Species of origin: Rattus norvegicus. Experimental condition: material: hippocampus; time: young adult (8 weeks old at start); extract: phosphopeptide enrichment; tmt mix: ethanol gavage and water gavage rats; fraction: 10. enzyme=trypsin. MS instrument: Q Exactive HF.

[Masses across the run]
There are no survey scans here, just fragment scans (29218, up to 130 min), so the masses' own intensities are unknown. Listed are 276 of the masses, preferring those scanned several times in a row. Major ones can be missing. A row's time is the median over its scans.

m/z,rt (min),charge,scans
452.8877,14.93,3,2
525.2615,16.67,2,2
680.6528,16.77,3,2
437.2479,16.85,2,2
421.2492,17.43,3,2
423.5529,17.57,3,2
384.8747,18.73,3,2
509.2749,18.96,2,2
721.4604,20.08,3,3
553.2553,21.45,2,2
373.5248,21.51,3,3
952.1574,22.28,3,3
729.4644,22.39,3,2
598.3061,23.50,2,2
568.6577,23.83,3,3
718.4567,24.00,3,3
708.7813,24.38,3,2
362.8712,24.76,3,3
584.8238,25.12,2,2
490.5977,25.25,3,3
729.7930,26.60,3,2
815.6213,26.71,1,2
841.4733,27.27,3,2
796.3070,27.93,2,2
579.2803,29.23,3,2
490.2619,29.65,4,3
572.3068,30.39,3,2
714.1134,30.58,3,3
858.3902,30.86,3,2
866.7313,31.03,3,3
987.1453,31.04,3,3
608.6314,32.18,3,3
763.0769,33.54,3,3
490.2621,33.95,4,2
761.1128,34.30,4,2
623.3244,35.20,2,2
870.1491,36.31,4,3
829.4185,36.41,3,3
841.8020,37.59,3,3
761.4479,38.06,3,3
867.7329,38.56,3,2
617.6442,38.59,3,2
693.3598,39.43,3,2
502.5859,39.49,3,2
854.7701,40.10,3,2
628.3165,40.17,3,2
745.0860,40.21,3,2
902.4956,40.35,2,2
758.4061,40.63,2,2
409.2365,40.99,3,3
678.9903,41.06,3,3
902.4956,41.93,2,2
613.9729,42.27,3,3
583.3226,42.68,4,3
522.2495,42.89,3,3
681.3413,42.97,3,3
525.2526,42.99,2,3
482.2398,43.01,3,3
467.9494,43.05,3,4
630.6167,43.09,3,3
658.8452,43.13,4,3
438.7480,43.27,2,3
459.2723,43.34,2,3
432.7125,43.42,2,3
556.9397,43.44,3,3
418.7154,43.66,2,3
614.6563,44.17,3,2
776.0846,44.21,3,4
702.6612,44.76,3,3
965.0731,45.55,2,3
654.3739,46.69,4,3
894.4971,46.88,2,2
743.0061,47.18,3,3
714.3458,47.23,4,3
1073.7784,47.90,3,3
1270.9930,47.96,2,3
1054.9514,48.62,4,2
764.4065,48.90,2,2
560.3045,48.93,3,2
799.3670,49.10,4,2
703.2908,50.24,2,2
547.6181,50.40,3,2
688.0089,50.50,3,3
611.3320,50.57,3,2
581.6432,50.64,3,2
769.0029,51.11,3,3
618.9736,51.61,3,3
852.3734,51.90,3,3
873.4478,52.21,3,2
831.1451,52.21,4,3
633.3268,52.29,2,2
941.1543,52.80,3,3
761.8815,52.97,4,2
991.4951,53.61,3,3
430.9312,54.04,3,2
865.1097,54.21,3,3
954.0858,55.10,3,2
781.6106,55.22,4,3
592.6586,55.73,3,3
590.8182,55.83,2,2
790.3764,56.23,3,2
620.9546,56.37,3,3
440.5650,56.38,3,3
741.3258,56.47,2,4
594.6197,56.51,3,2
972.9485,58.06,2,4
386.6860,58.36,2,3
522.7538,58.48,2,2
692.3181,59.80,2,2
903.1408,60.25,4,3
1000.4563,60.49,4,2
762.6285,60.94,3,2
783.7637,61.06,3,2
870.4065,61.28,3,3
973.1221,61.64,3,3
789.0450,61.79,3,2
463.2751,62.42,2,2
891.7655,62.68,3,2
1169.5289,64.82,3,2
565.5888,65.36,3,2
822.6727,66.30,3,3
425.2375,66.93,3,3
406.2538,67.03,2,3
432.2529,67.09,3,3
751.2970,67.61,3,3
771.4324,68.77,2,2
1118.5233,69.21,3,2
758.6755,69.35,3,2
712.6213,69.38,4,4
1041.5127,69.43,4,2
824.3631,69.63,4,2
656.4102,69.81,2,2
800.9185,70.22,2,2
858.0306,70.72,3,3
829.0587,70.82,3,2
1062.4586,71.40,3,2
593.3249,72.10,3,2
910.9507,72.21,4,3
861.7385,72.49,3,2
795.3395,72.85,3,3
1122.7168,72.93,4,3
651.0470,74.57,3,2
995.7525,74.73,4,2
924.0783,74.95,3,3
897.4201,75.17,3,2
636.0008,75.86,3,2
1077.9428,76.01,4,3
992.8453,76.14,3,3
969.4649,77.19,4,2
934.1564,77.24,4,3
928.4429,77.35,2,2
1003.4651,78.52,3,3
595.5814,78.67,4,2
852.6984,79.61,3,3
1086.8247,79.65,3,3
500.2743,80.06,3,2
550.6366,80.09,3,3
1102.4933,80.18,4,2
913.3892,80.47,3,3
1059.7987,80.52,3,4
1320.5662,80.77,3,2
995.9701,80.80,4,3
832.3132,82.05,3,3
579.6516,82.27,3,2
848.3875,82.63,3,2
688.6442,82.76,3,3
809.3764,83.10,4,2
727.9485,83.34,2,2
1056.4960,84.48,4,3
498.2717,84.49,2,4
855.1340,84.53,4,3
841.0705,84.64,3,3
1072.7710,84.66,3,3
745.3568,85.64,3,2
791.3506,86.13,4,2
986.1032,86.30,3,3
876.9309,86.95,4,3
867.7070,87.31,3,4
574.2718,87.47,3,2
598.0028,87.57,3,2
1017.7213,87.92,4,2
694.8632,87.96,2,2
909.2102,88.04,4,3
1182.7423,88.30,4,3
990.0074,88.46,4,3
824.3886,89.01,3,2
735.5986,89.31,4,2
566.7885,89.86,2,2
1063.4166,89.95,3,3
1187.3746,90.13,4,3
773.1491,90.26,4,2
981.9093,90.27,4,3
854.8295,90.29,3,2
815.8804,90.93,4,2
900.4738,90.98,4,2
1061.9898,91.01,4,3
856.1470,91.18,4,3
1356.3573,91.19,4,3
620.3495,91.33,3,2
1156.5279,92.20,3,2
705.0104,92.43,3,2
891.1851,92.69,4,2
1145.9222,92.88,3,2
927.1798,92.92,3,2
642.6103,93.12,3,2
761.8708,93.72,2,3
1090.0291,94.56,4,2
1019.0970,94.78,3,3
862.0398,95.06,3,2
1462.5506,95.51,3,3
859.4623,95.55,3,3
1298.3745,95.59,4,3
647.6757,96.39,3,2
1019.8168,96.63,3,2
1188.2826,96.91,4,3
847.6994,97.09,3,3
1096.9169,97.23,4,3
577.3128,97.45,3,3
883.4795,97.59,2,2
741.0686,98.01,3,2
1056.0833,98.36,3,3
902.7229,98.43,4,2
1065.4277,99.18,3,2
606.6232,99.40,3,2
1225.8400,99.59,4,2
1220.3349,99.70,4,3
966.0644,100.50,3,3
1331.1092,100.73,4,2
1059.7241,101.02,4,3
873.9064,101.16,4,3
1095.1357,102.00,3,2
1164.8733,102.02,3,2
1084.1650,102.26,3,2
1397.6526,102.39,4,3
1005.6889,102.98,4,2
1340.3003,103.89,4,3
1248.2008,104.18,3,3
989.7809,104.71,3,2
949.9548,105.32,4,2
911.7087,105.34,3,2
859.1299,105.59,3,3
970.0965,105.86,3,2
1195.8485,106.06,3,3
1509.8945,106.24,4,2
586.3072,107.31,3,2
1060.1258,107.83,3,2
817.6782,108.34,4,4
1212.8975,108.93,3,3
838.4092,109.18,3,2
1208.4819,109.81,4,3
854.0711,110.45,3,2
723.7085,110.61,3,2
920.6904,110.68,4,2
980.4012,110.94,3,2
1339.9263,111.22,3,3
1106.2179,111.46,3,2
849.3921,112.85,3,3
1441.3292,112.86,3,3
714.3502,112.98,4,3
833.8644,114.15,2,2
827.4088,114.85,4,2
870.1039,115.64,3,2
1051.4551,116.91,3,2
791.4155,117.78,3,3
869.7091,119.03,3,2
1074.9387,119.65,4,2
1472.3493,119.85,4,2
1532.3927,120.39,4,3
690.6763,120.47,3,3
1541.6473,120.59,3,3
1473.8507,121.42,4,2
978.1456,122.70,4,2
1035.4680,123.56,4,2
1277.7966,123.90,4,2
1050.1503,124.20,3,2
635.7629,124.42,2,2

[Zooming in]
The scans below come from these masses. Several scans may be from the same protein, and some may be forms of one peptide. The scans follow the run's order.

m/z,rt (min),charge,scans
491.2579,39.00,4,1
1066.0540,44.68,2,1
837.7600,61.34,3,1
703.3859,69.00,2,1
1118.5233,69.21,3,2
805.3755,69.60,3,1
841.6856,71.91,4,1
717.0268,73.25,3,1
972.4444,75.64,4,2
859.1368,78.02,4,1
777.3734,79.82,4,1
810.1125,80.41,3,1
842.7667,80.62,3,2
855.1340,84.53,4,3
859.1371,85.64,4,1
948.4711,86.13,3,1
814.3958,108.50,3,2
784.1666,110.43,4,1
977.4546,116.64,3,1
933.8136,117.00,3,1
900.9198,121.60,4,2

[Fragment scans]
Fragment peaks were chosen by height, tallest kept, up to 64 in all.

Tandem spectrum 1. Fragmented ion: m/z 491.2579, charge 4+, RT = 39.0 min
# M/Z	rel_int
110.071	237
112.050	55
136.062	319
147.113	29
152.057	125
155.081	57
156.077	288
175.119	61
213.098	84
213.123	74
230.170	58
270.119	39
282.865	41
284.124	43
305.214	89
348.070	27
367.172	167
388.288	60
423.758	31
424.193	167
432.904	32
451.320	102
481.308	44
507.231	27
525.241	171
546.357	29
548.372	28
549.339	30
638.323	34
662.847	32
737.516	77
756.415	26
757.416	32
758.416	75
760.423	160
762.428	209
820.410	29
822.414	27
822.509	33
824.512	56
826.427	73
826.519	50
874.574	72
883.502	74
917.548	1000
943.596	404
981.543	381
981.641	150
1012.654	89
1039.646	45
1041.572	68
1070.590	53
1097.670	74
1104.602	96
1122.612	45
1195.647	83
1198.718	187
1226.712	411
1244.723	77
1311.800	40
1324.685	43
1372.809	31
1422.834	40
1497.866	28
Top candidate: [+304.2071]-K[+304.2071]HS[+79.9663]PGEITGPGGH (0.99)
From: Microtubule-associated protein 1A (Map1a, P34926)
Ions assigned:
1226.712 b6-H3PO4
943.596 b3-H3PO4
156.077 y1
110.071 immonium H
525.241 y6
367.172 y4
424.193 y5
305.214 tag ion
213.098 y2
1195.647 b5
737.516 b1
1097.670 b5-H3PO4
874.574 b2
1041.572 b3
284.124 internal-PGE
1324.685 b6
270.119 y3
638.323 y7
662.847 b6++
549.339 b5-H3PO4++
1497.866 b9-H3PO4
507.231 y6-H2O

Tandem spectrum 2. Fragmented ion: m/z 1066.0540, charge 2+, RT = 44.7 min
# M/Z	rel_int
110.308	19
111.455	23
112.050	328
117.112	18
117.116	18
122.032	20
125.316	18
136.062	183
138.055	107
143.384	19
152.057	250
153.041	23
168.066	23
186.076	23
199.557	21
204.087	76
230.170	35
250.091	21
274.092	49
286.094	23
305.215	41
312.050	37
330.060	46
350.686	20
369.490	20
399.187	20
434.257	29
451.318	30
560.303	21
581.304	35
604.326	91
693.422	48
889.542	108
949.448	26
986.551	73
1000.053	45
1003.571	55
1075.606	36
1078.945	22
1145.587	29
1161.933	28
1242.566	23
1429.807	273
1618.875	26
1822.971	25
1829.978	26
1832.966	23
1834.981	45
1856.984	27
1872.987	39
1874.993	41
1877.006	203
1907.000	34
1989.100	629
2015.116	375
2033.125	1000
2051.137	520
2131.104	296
Top candidate: [+304.2071]-ETS[+79.9663]PTRGEPVGGQK[+304.2071] (0.80); or [+304.2071]-ET[+79.9663]SPTRGEPVGGQK[+304.2071] (0.10)
From: Microtubule-associated protein 1A (Map1a, P34926)
Ions assigned (top candidate):
2131.104 p
1429.807 y11
889.542 y6
604.326 b3-H3PO4
693.422 y4
305.215 tag ion
1075.606 y8
451.318 y1
434.257 b1
1242.566 b8

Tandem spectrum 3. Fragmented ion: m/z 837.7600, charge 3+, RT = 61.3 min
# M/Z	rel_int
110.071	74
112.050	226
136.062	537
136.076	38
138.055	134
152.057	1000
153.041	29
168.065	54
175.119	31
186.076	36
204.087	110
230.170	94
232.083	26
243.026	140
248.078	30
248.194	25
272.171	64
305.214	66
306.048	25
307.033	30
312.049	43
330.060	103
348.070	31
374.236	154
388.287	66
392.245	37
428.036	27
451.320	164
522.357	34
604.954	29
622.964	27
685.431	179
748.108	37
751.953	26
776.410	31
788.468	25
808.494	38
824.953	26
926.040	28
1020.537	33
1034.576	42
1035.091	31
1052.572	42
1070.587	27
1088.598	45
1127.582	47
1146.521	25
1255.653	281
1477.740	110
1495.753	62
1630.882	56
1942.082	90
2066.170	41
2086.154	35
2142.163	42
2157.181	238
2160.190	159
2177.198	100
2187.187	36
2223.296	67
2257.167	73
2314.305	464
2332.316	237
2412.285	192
Top candidate: [+304.2071]-S[+79.9663]PC[+57.0215]S[+79.9663]LK[+304.2071]EQQPHK[+304.2071] (0.90)
From: Microtubule-associated protein 1A (Map1a, P34926)
Ions assigned:
685.431 y3
451.320 y1
1942.082 y11-H3PO4
110.071 immonium H
305.214 tag ion
1052.572 y6-H2O
808.494 y8++
1020.537 y11++
1070.587 y6
751.953 y7++

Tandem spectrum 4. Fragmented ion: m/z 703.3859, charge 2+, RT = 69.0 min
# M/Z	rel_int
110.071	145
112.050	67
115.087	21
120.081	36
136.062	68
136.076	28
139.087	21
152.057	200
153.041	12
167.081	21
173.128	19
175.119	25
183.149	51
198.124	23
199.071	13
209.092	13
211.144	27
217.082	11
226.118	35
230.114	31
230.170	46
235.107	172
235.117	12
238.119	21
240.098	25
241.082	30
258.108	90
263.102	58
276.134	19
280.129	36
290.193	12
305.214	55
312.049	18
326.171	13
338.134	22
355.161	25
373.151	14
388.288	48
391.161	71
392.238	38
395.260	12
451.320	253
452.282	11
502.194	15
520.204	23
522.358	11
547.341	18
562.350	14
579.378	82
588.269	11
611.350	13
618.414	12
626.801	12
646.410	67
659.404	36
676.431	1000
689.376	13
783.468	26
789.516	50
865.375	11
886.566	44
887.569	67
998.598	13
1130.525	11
Top candidate: DFQEPLPQK[+304.2071] (0.99)
From: Microtubule-associated protein 1A (Map1a, P34926)
Ions assigned:
676.431 y3
451.320 y1
235.107 a2
258.108 internal-QE
579.378 y2
391.161 b3
263.102 b2
305.214 tag ion
183.149 internal-PL-CO
789.516 y4
886.566 y5
659.404 y3-NH3
120.081 immonium F
226.118 internal-PQ
230.114 internal-QE-CO
211.144 internal-PL
240.098 internal-QE-H2O
355.161 internal-QEP
520.204 b4
198.124 internal-PQ-CO
276.134 internal-FQ
502.194 b4-H2O
373.151 b3-H2O
562.350 y2-NH3
395.260 y4++

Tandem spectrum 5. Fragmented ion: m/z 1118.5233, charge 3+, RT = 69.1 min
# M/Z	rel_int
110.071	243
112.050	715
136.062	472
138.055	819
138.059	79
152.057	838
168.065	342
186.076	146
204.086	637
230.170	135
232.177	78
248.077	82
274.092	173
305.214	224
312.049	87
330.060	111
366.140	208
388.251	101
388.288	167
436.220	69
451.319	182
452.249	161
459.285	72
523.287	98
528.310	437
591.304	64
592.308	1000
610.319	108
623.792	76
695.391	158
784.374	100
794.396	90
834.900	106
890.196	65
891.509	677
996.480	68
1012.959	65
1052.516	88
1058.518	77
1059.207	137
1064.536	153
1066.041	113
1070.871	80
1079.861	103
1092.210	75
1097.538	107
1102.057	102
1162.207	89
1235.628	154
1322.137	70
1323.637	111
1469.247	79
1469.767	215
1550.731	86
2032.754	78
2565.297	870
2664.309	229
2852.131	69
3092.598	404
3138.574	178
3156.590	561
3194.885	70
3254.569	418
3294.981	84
Top candidate: [+304.2071]-M[+15.9949]AS[+79.9663]PPPSGPPSAAHTPFHQS[+79.9663]PVEDK[+304.2071] (0.55); or [+304.2071]-M[+15.9949]ASPPPS[+79.9663]GPPSAAHTPFHQS[+79.9663]PVEDK[+304.2071] (0.30)
From: Microtubule-associated protein 1A (Map1a, P34926)
Ions assigned (top candidate):
592.308 b3-H3PO4
891.509 y5
110.071 immonium H
305.214 tag ion
1469.767 y10-H3PO4
451.319 y1
452.249 b1
695.391 y3
1066.041 y17-H3PO4++
1323.637 y8
834.900 y11++
784.374 y10++
523.287 b2
794.396 b14-H3PO4++
1550.731 y10-NH3
1058.518 y6
459.285 b2-CH4SO
436.220 internal-PPPSG

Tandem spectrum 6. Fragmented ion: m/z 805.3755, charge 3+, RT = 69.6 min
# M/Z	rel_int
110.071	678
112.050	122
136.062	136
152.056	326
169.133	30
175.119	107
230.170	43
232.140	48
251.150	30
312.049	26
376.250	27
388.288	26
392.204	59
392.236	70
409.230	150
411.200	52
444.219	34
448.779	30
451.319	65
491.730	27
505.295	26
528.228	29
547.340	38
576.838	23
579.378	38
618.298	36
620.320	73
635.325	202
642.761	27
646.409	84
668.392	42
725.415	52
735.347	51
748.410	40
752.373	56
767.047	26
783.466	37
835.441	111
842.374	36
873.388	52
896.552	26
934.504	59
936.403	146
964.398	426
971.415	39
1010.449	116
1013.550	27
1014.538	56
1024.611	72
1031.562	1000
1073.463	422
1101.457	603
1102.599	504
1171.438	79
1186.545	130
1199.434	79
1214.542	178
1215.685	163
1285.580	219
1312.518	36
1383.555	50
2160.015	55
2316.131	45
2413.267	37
Top candidate: [+304.2071]-AEDDS[+79.9663]C[+57.0215]HLAPVSIPEPHR (0.99)
From: Microtubule-associated protein 1A (Map1a, P34926)
Ions assigned:
1031.562 y9
110.071 immonium H
1101.457 b7-H3PO4
1102.599 y10
964.398 b6-H3PO4
1285.580 b9-H3PO4
635.325 y5
1214.542 b8-H3PO4
1215.685 y11
409.230 y3
835.441 y7
175.119 y1
1199.434 b7
1171.438 a7
620.320 b3
934.504 y8
392.204 y3-NH3
1014.538 y9-NH3
735.347 b4
1383.555 b9
748.410 y6
1312.518 b8
618.298 y5-NH3
251.150 internal-HL
1013.550 y9-H2O
376.250 b1
505.295 b2

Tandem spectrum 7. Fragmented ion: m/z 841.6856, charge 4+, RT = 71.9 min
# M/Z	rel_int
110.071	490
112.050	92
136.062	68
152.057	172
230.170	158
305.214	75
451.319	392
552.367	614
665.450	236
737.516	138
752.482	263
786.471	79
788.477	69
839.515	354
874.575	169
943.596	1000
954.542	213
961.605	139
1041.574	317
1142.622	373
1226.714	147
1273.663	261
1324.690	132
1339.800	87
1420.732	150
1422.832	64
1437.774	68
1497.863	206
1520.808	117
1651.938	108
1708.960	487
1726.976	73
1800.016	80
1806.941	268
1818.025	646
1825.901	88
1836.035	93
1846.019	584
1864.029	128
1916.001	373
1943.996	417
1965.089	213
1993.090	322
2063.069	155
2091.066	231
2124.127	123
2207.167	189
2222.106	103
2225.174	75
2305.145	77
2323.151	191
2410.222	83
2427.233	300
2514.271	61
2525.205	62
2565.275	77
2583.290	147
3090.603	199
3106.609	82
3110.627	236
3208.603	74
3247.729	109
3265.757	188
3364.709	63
Relative to scan 1, this peptide measures about 1401.71 Da heavier. Shared peaks include scan 1's b1, b2, b3 and b6. Shifted by that mass: scan 1's y5 to 1825.901 (y15 here).
Top candidate: [+304.2071]-K[+304.2071]HS[+79.9663]PGEITGPGGHFMTSDSSLTK[+304.2071] (0.99)
From: Microtubule-associated protein 1A (Map1a, P34926)
Ions assigned:
943.596 b3-H3PO4
552.367 y2
1846.019 b13-H3PO4
110.071 immonium H
1708.960 b12-H3PO4
1943.996 b13
451.319 y1
1142.622 y8
1916.001 a13
839.515 y5
1993.090 b14-H3PO4
1041.574 b3
2427.233 b18-H3PO4
1806.941 b12
752.482 y4
1273.663 y9
665.450 y3
2091.066 b14
954.542 y6
1497.863 b9-H3PO4
2323.151 b16
874.575 b2
2063.069 a14
1420.732 y10
1226.714 b6-H3PO4
737.516 b1
1324.690 b6
2124.127 b15-H3PO4
1520.808 b8-H2O
1651.938 b11-H3PO4
2222.106 b15
1825.901 y15
1339.800 b7-H3PO4
2305.145 b16-H2O
2225.174 b16-H3PO4
305.214 tag ion
1437.774 b7
2525.205 b18
2514.271 b19-H3PO4

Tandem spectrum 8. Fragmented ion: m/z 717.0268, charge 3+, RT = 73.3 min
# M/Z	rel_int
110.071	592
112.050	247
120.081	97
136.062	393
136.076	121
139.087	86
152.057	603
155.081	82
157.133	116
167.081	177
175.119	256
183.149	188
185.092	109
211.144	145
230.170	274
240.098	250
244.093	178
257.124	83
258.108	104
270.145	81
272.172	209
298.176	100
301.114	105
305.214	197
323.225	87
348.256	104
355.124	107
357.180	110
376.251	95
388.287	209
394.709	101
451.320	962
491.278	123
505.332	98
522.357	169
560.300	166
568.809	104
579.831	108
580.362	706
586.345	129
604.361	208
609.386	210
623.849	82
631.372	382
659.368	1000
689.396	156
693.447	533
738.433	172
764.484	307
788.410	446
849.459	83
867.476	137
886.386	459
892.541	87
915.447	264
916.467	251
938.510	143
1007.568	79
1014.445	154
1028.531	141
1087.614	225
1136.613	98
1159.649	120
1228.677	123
Top candidate: [+304.2071]-ADS[+79.9663]VEQQDGAALEK[+304.2071] (0.99)
From: Microtubule-associated protein 1A (Map1a, P34926)
Ions assigned:
659.368 b4-H3PO4
451.320 y1
580.362 y2
693.447 y3
886.386 b5
788.410 b5-H3PO4
764.484 y4
916.467 b6-H3PO4
305.214 tag ion
244.093 internal-DGA
560.300 b3-H3PO4
1014.445 b6
491.278 b2
301.114 internal-QDG
348.256 a1
376.251 b1
892.541 y6
1007.568 y7

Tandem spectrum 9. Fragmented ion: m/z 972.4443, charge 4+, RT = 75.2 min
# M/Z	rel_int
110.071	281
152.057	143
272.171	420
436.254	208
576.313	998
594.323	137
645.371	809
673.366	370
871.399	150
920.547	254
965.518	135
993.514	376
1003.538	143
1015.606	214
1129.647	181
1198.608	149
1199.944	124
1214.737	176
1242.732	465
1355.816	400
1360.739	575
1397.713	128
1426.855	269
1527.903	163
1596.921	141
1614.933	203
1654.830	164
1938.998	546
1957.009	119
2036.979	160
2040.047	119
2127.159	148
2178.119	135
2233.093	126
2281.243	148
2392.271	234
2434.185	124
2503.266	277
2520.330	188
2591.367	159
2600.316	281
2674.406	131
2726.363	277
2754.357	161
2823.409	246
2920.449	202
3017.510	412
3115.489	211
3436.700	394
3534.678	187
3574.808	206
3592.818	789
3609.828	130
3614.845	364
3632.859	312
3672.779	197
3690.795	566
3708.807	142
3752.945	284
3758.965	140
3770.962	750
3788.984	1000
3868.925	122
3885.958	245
Top candidate: [+304.2071]-MAS[+79.9663]PPPS[+79.9663]GPPSAAHTPFHQS[+79.9663]PVEDK[+304.2071]SEPR (0.60); or [+304.2071]-MAS[+79.9663]PPPSGPPS[+79.9663]AAHTPFHQS[+79.9663]PVEDK[+304.2071]SEPR (0.05)
From: Microtubule-associated protein 1A (Map1a, P34926), if the peptide is right
Ions assigned (top candidate):
576.313 b3-H3PO4
1360.739 y9
1938.998 y14-H3PO4
272.171 y2
673.366 b4-H3PO4
110.071 immonium H
2600.316 y21-H3PO4
2503.266 y20-H3PO4
920.547 y5
3115.489 y26-H3PO4
436.254 b1
2036.979 y14
2040.047 y15-H3PO4

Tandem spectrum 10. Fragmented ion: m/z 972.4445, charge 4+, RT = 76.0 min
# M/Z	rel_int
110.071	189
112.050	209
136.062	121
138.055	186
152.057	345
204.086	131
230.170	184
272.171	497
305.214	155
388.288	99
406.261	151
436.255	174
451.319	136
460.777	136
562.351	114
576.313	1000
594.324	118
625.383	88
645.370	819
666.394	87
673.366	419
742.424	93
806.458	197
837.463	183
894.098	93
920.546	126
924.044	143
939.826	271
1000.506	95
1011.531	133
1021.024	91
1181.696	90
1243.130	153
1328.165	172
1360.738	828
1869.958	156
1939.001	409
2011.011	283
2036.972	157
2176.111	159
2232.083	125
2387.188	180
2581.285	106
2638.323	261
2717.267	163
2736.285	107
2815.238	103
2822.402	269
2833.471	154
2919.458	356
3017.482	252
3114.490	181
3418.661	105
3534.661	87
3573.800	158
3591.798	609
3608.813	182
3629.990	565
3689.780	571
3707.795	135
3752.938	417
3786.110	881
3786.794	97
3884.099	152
Top candidate: [+304.2071]-MAS[+79.9663]PPPSGPPSAAHT[+79.9663]PFHQS[+79.9663]PVEDK[+304.2071]SEPR (0.45); or [+304.2071]-MAS[+79.9663]PPPSGPPS[+79.9663]AAHTPFHQS[+79.9663]PVEDK[+304.2071]SEPR (0.15); or [+304.2071]-MASPPPS[+79.9663]GPPSAAHT[+79.9663]PFHQS[+79.9663]PVEDK[+304.2071]SEPR (0.10)
From: Microtubule-associated protein 1A (Map1a, P34926), if the peptide is right
Ions assigned (top candidate):
576.313 b3-H3PO4
1360.738 y9
272.171 y2
673.366 b4-H3PO4
1939.001 y14-H3PO4
110.071 immonium H
436.255 b1
2036.972 y14
305.214 tag ion
460.777 y5++
1011.531 b8-H3PO4
920.546 y5

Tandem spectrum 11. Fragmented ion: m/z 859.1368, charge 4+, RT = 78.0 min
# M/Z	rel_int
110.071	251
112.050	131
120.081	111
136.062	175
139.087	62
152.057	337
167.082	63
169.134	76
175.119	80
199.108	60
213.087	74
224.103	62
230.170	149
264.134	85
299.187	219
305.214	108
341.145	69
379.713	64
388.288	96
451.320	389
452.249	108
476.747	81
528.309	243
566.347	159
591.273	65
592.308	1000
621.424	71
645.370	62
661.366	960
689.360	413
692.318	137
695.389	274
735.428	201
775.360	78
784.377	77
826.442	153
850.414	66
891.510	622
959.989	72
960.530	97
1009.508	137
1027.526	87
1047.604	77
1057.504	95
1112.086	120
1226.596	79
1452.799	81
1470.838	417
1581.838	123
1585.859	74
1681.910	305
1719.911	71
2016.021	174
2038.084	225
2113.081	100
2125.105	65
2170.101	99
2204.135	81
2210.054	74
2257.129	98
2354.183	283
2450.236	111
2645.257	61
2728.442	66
Top candidate: [+304.2071]-M[+15.9949]AS[+79.9663]PPPSGPPSAAHT[+79.9663]PFHQS[+79.9663]PVEDK[+304.2071] (0.80); or [+304.2071]-M[+15.9949]AS[+79.9663]PPPSGPPS[+79.9663]AAHTPFHQS[+79.9663]PVEDK[+304.2071] (0.15)
From: Microtubule-associated protein 1A (Map1a, P34926)
Ions assigned (top candidate):
592.308 b3-H3PO4
891.510 y5
689.360 b4-H3PO4
451.320 y1
695.389 y3
110.071 immonium H
566.347 y2
120.081 immonium F
305.214 tag ion
452.249 b1
960.530 y6-H3PO4
1057.504 y16-H3PO4++
1027.526 b8-H3PO4
784.377 y10++

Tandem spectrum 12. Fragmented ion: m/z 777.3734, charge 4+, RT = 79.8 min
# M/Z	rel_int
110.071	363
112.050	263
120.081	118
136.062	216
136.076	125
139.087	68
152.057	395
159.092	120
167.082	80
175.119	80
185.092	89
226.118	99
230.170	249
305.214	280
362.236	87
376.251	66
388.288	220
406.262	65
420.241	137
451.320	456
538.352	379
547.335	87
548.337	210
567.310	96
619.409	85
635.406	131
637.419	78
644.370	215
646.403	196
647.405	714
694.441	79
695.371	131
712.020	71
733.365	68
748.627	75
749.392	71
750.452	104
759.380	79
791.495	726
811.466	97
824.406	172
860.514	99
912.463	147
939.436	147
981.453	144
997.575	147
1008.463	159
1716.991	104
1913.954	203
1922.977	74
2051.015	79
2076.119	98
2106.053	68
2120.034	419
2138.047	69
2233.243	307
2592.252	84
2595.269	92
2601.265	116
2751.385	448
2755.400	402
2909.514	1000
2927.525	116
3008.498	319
Top candidate: [+304.2071]-DFQEDS[+79.9663]WGETK[+304.2071]HS[+79.9663]PGVSK[+304.2071] (0.95); or [+304.2071]-DFQEDSWGET[+79.9663]K[+304.2071]HS[+79.9663]PGVSK[+304.2071] (0.05)
From: Microtubule-associated protein 1A (Map1a, P34926)
Ions assigned (top candidate):
791.495 y5
451.320 y1
538.352 y2
110.071 immonium H
305.214 tag ion
1913.954 b11-H3PO4
824.406 b4
1008.463 b6-H3PO4
939.436 b5
997.575 y7-H3PO4
420.241 b1
695.371 b3
159.092 immonium W
120.081 immonium F
1716.991 y11-H3PO4
860.514 y6-H3PO4
567.310 b2
619.409 y3-H2O
2051.015 b12-H3PO4
694.441 y4
637.419 y3

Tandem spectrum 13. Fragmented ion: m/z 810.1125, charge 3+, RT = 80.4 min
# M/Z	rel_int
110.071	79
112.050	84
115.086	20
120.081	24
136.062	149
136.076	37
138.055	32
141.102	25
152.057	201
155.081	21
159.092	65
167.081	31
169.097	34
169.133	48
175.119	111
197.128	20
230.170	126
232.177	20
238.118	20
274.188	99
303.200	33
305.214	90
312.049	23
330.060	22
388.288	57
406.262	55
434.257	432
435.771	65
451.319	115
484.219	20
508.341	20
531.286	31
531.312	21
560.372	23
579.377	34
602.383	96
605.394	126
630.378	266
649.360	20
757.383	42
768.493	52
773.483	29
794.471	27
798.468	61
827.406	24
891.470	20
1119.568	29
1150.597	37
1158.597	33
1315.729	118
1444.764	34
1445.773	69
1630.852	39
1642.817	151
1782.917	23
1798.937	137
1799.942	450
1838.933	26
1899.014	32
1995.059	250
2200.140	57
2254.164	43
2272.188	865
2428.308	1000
Top candidate: [+304.2071]-EPVPAWEGK[+304.2071]S[-18.0106]PEQEVR (0.85)
From: Microtubule-associated protein 1A (Map1a, P34926)
Ions assigned:
2428.308 p
434.257 b1
630.378 b3
1995.059 y15
1798.937 y13
1315.729 y9
175.119 y1
274.188 y2
602.383 a3
305.214 tag ion
159.092 immonium W
798.468 b5
406.262 a1
757.383 y6
1630.852 y11
1444.764 y10
531.286 y4
531.312 b2
649.360 y9-H2O++
484.219 internal-PAWE

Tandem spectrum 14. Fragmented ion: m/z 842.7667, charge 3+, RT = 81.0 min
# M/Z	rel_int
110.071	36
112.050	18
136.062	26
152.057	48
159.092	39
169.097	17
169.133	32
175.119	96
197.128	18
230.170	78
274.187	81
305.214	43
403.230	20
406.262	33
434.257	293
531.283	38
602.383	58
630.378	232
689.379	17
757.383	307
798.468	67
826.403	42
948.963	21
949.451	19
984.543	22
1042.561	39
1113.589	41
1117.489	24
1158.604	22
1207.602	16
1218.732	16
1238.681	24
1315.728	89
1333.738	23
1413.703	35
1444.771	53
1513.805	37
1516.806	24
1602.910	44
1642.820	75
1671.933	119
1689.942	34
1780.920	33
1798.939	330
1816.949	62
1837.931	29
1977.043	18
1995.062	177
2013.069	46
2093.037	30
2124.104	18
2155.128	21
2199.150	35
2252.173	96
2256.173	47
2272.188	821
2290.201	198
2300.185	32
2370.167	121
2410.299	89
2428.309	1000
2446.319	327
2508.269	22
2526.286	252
Compared with scan 13, this peptide measures about 97.96 Da heavier. Recurring here: scan 13's b1, b3, b5, y1, y2, y4 and y6. Moved by the same mass: that scan's y9 to 1413.703, y15 to 2093.037.
Top candidate: [+304.2071]-EPVPAWEGK[+304.2071]S[+79.9663]PEQEVR (0.99)
From: Microtubule-associated protein 1A (Map1a, P34926)
Ions assigned:
1798.939 y13-H3PO4
757.383 y6
434.257 b1
2526.286 p
630.378 b3
1995.062 y15-H3PO4
1671.933 b10-H3PO4
175.119 y1
1315.728 y9-H3PO4
274.187 y2
798.468 b5
602.383 a3
1444.771 y10-H3PO4
1602.910 b9
305.214 tag ion
826.403 y7-H3PO4
1113.589 b7
159.092 immonium W
531.283 y4
1413.703 y9
406.262 a1
2093.037 y15
984.543 b6
2155.128 b14-H3PO4
948.963 y13++
403.230 y3

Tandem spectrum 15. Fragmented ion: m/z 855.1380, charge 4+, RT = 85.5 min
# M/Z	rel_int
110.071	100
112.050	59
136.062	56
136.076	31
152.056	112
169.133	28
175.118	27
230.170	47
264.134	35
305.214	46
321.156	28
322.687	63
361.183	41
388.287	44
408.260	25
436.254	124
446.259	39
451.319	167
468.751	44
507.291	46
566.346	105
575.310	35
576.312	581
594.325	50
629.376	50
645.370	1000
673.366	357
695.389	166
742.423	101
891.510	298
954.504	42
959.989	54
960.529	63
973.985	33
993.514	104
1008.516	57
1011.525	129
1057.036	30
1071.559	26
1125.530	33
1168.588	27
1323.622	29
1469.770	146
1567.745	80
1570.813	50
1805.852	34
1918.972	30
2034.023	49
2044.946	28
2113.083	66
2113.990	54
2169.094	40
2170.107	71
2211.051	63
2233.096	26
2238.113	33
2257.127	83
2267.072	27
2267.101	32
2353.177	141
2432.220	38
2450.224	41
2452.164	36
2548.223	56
Top candidate: [+304.2071]-MAS[+79.9663]PPPSGPPS[+79.9663]AAHTPFHQS[+79.9663]PVEDK[+304.2071] (0.80); or [+304.2071]-MASPPPS[+79.9663]GPPS[+79.9663]AAHTPFHQS[+79.9663]PVEDK[+304.2071] (0.15)
From: Microtubule-associated protein 1A (Map1a, P34926)
Ions assigned (top candidate):
576.312 b3-H3PO4
673.366 b4-H3PO4
891.510 y5
451.319 y1
695.389 y3
1469.770 y10-H3PO4
1011.525 b8-H3PO4
436.254 b1
566.346 y2
110.071 immonium H
1567.745 y10
960.529 y6-H3PO4
2211.051 y17-H3PO4
2113.990 y16-H3PO4
1570.813 y11-H3PO4
507.291 b2
305.214 tag ion
954.504 b7-H3PO4
446.259 y5++
2452.164 y20-H3PO4
1805.852 y12
1323.622 y8
408.260 a1

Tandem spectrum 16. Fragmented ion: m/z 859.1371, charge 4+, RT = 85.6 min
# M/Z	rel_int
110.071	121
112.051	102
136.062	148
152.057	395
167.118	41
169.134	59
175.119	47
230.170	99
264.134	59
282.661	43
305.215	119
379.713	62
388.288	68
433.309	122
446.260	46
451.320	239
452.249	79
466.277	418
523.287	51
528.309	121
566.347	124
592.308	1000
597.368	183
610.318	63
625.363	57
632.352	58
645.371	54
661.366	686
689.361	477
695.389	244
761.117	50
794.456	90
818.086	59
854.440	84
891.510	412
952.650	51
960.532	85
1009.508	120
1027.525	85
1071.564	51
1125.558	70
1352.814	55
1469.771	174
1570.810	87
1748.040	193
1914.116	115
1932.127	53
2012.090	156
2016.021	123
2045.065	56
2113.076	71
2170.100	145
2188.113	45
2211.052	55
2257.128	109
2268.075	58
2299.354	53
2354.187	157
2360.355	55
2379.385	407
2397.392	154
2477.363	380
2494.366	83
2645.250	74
Top candidate: [+304.2071]-M[+15.9949]AS[+79.9663]PPPSGPPS[+79.9663]AAHTPFHQS[+79.9663]PVEDK[+304.2071] (0.65); or [+304.2071]-M[+15.9949]ASPPPS[+79.9663]GPPS[+79.9663]AAHTPFHQS[+79.9663]PVEDK[+304.2071] (0.15); or [+304.2071]-M[+15.9949]AS[+79.9663]PPPSGPPSAAHT[+79.9663]PFHQS[+79.9663]PVEDK[+304.2071] (0.05); or [+304.2071]-M[+15.9949]AS[+79.9663]PPPS[+79.9663]GPPSAAHTPFHQS[+79.9663]PVEDK[+304.2071] (0.05)
From: Microtubule-associated protein 1A (Map1a, P34926)
Ions assigned (top candidate):
592.308 b3-H3PO4
689.361 b4-H3PO4
891.510 y5
695.389 y3
451.320 y1
1469.771 y10-H3PO4
566.347 y2
433.309 y1-H2O
110.071 immonium H
305.215 tag ion
794.456 y4
1570.810 y11-H3PO4
1027.525 b8-H3PO4
960.532 y6-H3PO4
854.440 y12-H3PO4++
452.249 b1
2268.075 y18-H3PO4
2211.052 y17-H3PO4
523.287 b2
446.260 y5++

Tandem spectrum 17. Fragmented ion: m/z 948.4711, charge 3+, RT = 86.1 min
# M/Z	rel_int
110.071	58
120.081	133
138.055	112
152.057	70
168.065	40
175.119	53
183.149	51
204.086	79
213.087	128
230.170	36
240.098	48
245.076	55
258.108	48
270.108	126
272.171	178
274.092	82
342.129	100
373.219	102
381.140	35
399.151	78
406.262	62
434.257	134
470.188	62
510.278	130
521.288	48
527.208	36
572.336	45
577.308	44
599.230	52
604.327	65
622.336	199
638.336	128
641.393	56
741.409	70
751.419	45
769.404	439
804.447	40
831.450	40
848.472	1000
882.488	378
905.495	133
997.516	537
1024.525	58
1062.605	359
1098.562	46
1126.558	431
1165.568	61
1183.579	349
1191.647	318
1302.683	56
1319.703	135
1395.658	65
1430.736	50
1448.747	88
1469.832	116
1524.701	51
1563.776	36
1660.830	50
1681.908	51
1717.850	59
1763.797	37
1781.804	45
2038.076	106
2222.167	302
Top candidate: [+304.2071]-ESTFLDEGPDEQEITPLQHTPR (0.99)
From: Microtubule-associated protein 1A (Map1a, P34926)
Ions assigned:
848.472 y7
997.516 b6
769.404 b4
1126.558 b7
882.488 b5
1062.605 y9
1183.579 b8
1191.647 y10
622.336 b3
272.171 y2
1319.703 y11
434.257 b1
120.081 immonium F
510.278 y4
213.087 internal-PD
638.336 y5
270.108 internal-GPD
373.219 y3
342.129 internal-PDE
1448.747 y12
399.151 internal-DEGP
741.409 a4
1395.658 b10
604.327 b3-H2O
406.262 a1
470.188 internal-PDEQ
1165.568 b8-H2O
1717.850 y15
110.071 immonium H
1302.683 y11-NH3
245.076 internal-DE
175.119 y1
599.230 internal-PDEQE
1524.701 b11
1660.830 y14
1430.736 y12-H2O
240.098 internal-EQ-H2O
258.108 internal-EQ
521.288 b2
1098.562 a7
1781.804 b13
751.419 y6
577.308 internal-PLQHT
831.450 y7-NH3
1763.797 b13-H2O
1563.776 y13

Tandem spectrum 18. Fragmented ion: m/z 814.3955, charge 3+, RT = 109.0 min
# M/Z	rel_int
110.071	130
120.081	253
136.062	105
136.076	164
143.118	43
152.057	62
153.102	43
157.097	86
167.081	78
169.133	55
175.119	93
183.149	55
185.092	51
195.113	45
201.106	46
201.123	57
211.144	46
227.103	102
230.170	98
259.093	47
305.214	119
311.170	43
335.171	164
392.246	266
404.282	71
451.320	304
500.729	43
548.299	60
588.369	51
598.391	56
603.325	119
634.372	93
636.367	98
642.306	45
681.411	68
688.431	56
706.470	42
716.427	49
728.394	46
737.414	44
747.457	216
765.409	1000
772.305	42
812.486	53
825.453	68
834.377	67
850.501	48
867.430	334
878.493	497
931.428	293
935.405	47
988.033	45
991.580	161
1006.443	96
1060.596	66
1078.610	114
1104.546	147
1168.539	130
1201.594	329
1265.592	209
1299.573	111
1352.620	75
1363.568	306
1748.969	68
Top candidate: [+304.2071]-SPFEIISPPAS[+79.9663]PPEM[+15.9949]TGQR (0.99)
From: Microtubule-associated protein 1A (Map1a, P34926)
Ions assigned:
765.409 b4
878.493 b5
867.430 y8-CH4SO
1363.568 y12
931.428 y8
392.246 b1
120.081 immonium F
1265.592 y12-H3PO4
991.580 b6
1168.539 y11-H3PO4
305.214 tag ion
1078.610 b7
1299.573 y12-CH4SO
227.103 internal-PE
636.367 b3
175.119 y1
157.097 internal-SP-CO
167.081 internal-SP-H2O
1352.620 y13-H3PO4
834.377 y7
1060.596 b7-H2O
201.123 internal-IS
185.092 internal-SP
850.501 a5
195.113 internal-PP
737.414 a4
500.729 y9-H3PO4++
Probable second peptide in the scan: [+304.2071]-SEIIPMFSNLASDEQDSVR/3 at m/z 814.74, with b3 634.372, b4 747.457, y8 935.405, y9 1006.443

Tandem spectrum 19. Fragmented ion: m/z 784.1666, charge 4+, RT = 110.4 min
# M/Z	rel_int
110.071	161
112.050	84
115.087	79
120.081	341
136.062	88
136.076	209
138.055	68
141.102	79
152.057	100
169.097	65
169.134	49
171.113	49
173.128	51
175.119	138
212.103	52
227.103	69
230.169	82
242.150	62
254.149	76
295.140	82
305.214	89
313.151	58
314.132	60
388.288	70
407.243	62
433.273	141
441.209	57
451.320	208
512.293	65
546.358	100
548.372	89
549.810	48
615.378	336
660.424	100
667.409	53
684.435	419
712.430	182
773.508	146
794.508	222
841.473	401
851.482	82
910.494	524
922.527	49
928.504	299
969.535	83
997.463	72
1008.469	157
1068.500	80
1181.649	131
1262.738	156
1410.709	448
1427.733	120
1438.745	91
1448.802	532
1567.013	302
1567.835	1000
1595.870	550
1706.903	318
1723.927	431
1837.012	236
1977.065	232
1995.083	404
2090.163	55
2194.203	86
Top candidate: [+304.2071]-QLS[+79.9663]PESLGTLQFGELNLGK[+304.2071]EER (0.99)
From: Microtubule-associated protein 1A (Map1a, P34926)
Ions assigned:
1595.870 y11
1448.802 y10
910.494 y13-NH3++
1410.709 b10
1723.927 y12
1995.083 y15
841.473 b5-H3PO4
120.081 immonium F
615.378 b3-H3PO4
1706.903 y12-NH3
928.504 b6-H3PO4
1837.012 y13
1977.065 y15-H2O
712.430 b4-H3PO4
1008.469 b6-H2O
1262.738 y8
433.273 b1
175.119 y1
546.358 b2
305.214 tag ion
969.535 y14++
227.103 internal-PE
242.150 internal-LQ
314.132 internal-PES
2090.163 y16-H2O
171.113 internal-LG
922.527 y5

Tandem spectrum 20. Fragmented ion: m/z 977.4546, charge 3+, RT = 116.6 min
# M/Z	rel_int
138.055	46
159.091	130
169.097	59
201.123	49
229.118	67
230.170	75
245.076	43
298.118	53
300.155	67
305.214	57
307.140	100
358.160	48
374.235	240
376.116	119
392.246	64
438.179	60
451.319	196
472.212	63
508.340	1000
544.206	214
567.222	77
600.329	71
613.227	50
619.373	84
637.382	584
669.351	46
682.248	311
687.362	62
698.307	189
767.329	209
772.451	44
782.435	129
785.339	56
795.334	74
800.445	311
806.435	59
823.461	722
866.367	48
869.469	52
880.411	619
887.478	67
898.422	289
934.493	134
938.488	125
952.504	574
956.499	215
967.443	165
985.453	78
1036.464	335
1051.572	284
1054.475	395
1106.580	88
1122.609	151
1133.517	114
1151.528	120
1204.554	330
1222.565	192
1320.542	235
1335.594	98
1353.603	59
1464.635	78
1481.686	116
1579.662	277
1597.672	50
Top candidate: [+304.2071]-S[+79.9663]PESLSS[+79.9663]PAMEDLAVEWEGK[+304.2071] (0.99)
From: Microtubule-associated protein 1A (Map1a, P34926)
Ions assigned:
508.340 y2
823.461 y4
880.411 b5-H2O
637.382 y3
952.504 y5
1054.475 b7-H3PO4
800.445 b5-H3PO4
898.422 b5
1051.572 y6
1320.542 b9
544.206 internal-PAMED
767.329 b4-H2O
451.319 y1
1222.565 b9-H3PO4
698.307 b3
967.443 b6-H2O
1122.609 y7
934.493 y5-H2O
159.091 immonium W
1151.528 b8-H3PO4
376.116 internal-MED
619.373 y3-H2O
985.453 b6
600.329 b3-H3PO4
229.118 internal-DL
300.155 internal-DLA
887.478 b6-H3PO4
472.212 b1
687.362 b4-H3PO4
806.435 y4-NH3
169.097 internal-PA
1353.603 b10-H3PO4
305.214 tag ion
785.339 b4
1597.672 b12-H3PO4
201.123 internal-SL
358.160 internal-EDL
245.076 internal-ED

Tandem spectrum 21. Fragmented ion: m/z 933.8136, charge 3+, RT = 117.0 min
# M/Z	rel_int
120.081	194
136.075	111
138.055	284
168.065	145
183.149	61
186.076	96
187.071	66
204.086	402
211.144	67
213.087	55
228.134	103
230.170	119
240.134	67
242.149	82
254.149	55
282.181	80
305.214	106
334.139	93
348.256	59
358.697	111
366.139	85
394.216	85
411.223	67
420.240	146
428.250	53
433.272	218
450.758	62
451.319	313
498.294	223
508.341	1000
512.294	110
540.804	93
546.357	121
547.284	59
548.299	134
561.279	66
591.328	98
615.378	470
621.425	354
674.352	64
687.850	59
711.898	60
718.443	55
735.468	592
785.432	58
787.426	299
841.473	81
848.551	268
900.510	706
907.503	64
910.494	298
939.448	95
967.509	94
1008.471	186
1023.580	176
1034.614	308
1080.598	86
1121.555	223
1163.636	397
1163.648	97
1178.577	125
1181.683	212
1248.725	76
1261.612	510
Top candidate: [+304.2071]-QLS[+79.9663]PES[+79.9663]LGTLQFGELNLGK[+304.2071] (0.99)
From: Microtubule-associated protein 1A (Map1a, P34926)
Ions assigned:
508.341 y2
735.468 y4
615.378 b3-H3PO4
621.425 y3
451.319 y1
1034.614 y7
848.551 y5
1121.555 b7-H3PO4
433.272 b1
1181.683 y8
120.081 immonium F
1008.471 b6-H3PO4
1178.577 b8-H3PO4
546.357 b2
305.214 tag ion
228.134 internal-LN
939.448 b5
334.139 internal-FGE
242.149 internal-LQ
841.473 b5-H3PO4
187.071 internal-GE
718.443 y4-NH3

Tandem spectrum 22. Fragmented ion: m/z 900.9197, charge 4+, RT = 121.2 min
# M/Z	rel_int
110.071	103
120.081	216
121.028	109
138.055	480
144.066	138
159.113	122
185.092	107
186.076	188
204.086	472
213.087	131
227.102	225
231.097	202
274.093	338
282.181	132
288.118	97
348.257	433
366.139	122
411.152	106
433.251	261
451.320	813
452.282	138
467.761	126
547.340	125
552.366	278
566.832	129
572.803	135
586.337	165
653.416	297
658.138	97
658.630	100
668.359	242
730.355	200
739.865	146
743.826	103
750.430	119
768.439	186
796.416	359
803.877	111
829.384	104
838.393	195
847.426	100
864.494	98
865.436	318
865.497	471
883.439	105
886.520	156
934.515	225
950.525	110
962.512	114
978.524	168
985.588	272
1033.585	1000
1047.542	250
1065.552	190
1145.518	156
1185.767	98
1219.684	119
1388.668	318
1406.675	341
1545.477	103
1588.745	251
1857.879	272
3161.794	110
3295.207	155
Top candidate: [+304.2071]-FTDQSLS[+79.9663]PEDAESLS[+79.9663]VLSVVS[+79.9663]PDTTK[+304.2071] (0.45); or [+304.2071]-FTDQSLS[+79.9663]PEDAES[+79.9663]LSVLSVVS[+79.9663]PDTTK[+304.2071] (0.30); or [+304.2071]-FTDQS[+79.9663]LSPEDAESLS[+79.9663]VLSVVS[+79.9663]PDTTK[+304.2071] (0.10); or [+304.2071]-FTDQS[+79.9663]LSPEDAES[+79.9663]LSVLSVVS[+79.9663]PDTTK[+304.2071] (0.10)
From: Microtubule-associated protein 1A (Map1a, P34926)
Ions assigned (top candidate):
1033.585 y7-H3PO4
451.320 y1
865.497 y5
796.416 b4
1406.675 b10-H3PO4
865.436 b5-H2O
653.416 y3
552.366 y2
433.251 y5++
668.359 b3
227.102 internal-PE
934.515 y6-H3PO4
120.081 immonium F
1065.552 b7-H3PO4
768.439 y4
978.524 b6-H2O
1145.518 b7-H2O
452.282 b1
213.087 internal-PD
566.832 y8-H3PO4++
467.761 y6-H3PO4++
366.139 internal-VVS[+79.9663]
1219.684 y9-H3PO4
750.430 y4-H2O
185.092 internal-PD-CO
883.439 b5
288.118 internal-AES

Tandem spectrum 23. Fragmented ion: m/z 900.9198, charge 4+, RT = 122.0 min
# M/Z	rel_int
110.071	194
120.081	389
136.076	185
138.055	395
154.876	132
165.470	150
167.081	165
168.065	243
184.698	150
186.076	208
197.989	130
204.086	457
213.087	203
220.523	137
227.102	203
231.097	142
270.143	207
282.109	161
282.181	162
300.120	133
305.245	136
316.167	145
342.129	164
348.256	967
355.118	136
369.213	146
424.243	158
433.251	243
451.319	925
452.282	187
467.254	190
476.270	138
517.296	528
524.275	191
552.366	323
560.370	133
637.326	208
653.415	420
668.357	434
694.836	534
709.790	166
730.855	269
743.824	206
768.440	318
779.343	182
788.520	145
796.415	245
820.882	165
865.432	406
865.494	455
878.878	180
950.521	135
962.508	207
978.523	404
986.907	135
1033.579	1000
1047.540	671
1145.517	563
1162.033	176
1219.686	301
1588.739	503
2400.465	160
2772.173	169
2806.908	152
Top candidate: [+304.2071]-FTDQS[+79.9663]LS[+79.9663]PEDAESLSVLSVVS[+79.9663]PDTTK[+304.2071] (0.99)
From: Microtubule-associated protein 1A (Map1a, P34926)
Ions assigned:
1033.579 y7-H3PO4
451.319 y1
1145.517 b7-H3PO4
517.296 y7-H3PO4++
865.494 y5
668.357 b3
653.415 y3
865.432 b5-H3PO4
978.523 b6-H3PO4
120.081 immonium F
552.366 y2
768.440 y4
1219.686 y9-H3PO4
796.415 b4
433.251 y5++
227.102 internal-PE
213.087 internal-PD
452.282 b1
342.129 internal-PED
424.243 y5-H2O++

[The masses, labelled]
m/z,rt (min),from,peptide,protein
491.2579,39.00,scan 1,[+304.2071]-K[+304.2071]HS[+79.9663]PGEITGPGGH,Map1a
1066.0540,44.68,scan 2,[+304.2071]-ETS[+79.9663]PTRGEPVGGQK[+304.2071] (site uncertain),Map1a
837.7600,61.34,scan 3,[+304.2071]-S[+79.9663]PC[+57.0215]S[+79.9663]LK[+304.2071]EQQPHK[+304.2071],Map1a
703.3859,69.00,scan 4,DFQEPLPQK[+304.2071],Map1a
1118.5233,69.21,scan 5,[+304.2071]-M[+15.9949]AS[+79.9663]PPPSGPPSAAHTPFHQS[+79.9663]PVEDK[+304.2071] (site uncertain),Map1a
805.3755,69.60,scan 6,[+304.2071]-AEDDS[+79.9663]C[+57.0215]HLAPVSIPEPHR,Map1a
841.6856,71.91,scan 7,[+304.2071]-K[+304.2071]HS[+79.9663]PGEITGPGGHFMTSDSSLTK[+304.2071],Map1a
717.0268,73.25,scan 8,[+304.2071]-ADS[+79.9663]VEQQDGAALEK[+304.2071],Map1a
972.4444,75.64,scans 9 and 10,[+304.2071]-MAS[+79.9663]PPPS[+79.9663]GPPSAAHTPFHQS[+79.9663]PVEDK[+304.2071]SEPR (uncertain),"Map1a, if the peptide is right"
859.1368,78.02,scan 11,[+304.2071]-M[+15.9949]AS[+79.9663]PPPSGPPSAAHT[+79.9663]PFHQS[+79.9663]PVEDK[+304.2071] (site uncertain),Map1a
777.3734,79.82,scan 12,[+304.2071]-DFQEDS[+79.9663]WGETK[+304.2071]HS[+79.9663]PGVSK[+304.2071] (site uncertain),Map1a
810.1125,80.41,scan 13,[+304.2071]-EPVPAWEGK[+304.2071]S[-18.0106]PEQEVR,Map1a
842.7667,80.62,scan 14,[+304.2071]-EPVPAWEGK[+304.2071]S[+79.9663]PEQEVR,Map1a
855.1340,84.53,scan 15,[+304.2071]-MAS[+79.9663]PPPSGPPS[+79.9663]AAHTPFHQS[+79.9663]PVEDK[+304.2071] (site uncertain),Map1a
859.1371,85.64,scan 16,[+304.2071]-M[+15.9949]AS[+79.9663]PPPSGPPS[+79.9663]AAHTPFHQS[+79.9663]PVEDK[+304.2071] (site uncertain),Map1a
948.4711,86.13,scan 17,[+304.2071]-ESTFLDEGPDEQEITPLQHTPR,Map1a
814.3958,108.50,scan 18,[+304.2071]-SPFEIISPPAS[+79.9663]PPEM[+15.9949]TGQR,Map1a
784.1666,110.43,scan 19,[+304.2071]-QLS[+79.9663]PESLGTLQFGELNLGK[+304.2071]EER,Map1a
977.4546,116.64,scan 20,[+304.2071]-S[+79.9663]PESLSS[+79.9663]PAMEDLAVEWEGK[+304.2071],Map1a
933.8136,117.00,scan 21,[+304.2071]-QLS[+79.9663]PES[+79.9663]LGTLQFGELNLGK[+304.2071],Map1a
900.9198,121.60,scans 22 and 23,[+304.2071]-FTDQS[+79.9663]LS[+79.9663]PEDAESLSVLSVVS[+79.9663]PDTTK[+304.2071],Map1a

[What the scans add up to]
- Scans 1, 2, 3, 4, 5, 6, 7, 8, 11, 12, 13, 14, 15, 16, 17, 18, 19, 20, 21, 22 and 23: 16 peptides of Microtubule-associated protein 1A (Map1a, P34926). These scans cover residues 988-1012, 1017-1034, 1128-1153, 1160-1171, 1204-1225, 1231-1248, 1278-1320, 1572-1585, 1620-1649, 1693-1714, 1723-1731 and 1757-1775 of its 2774 residues. Scans 9 and 10 may belong here too.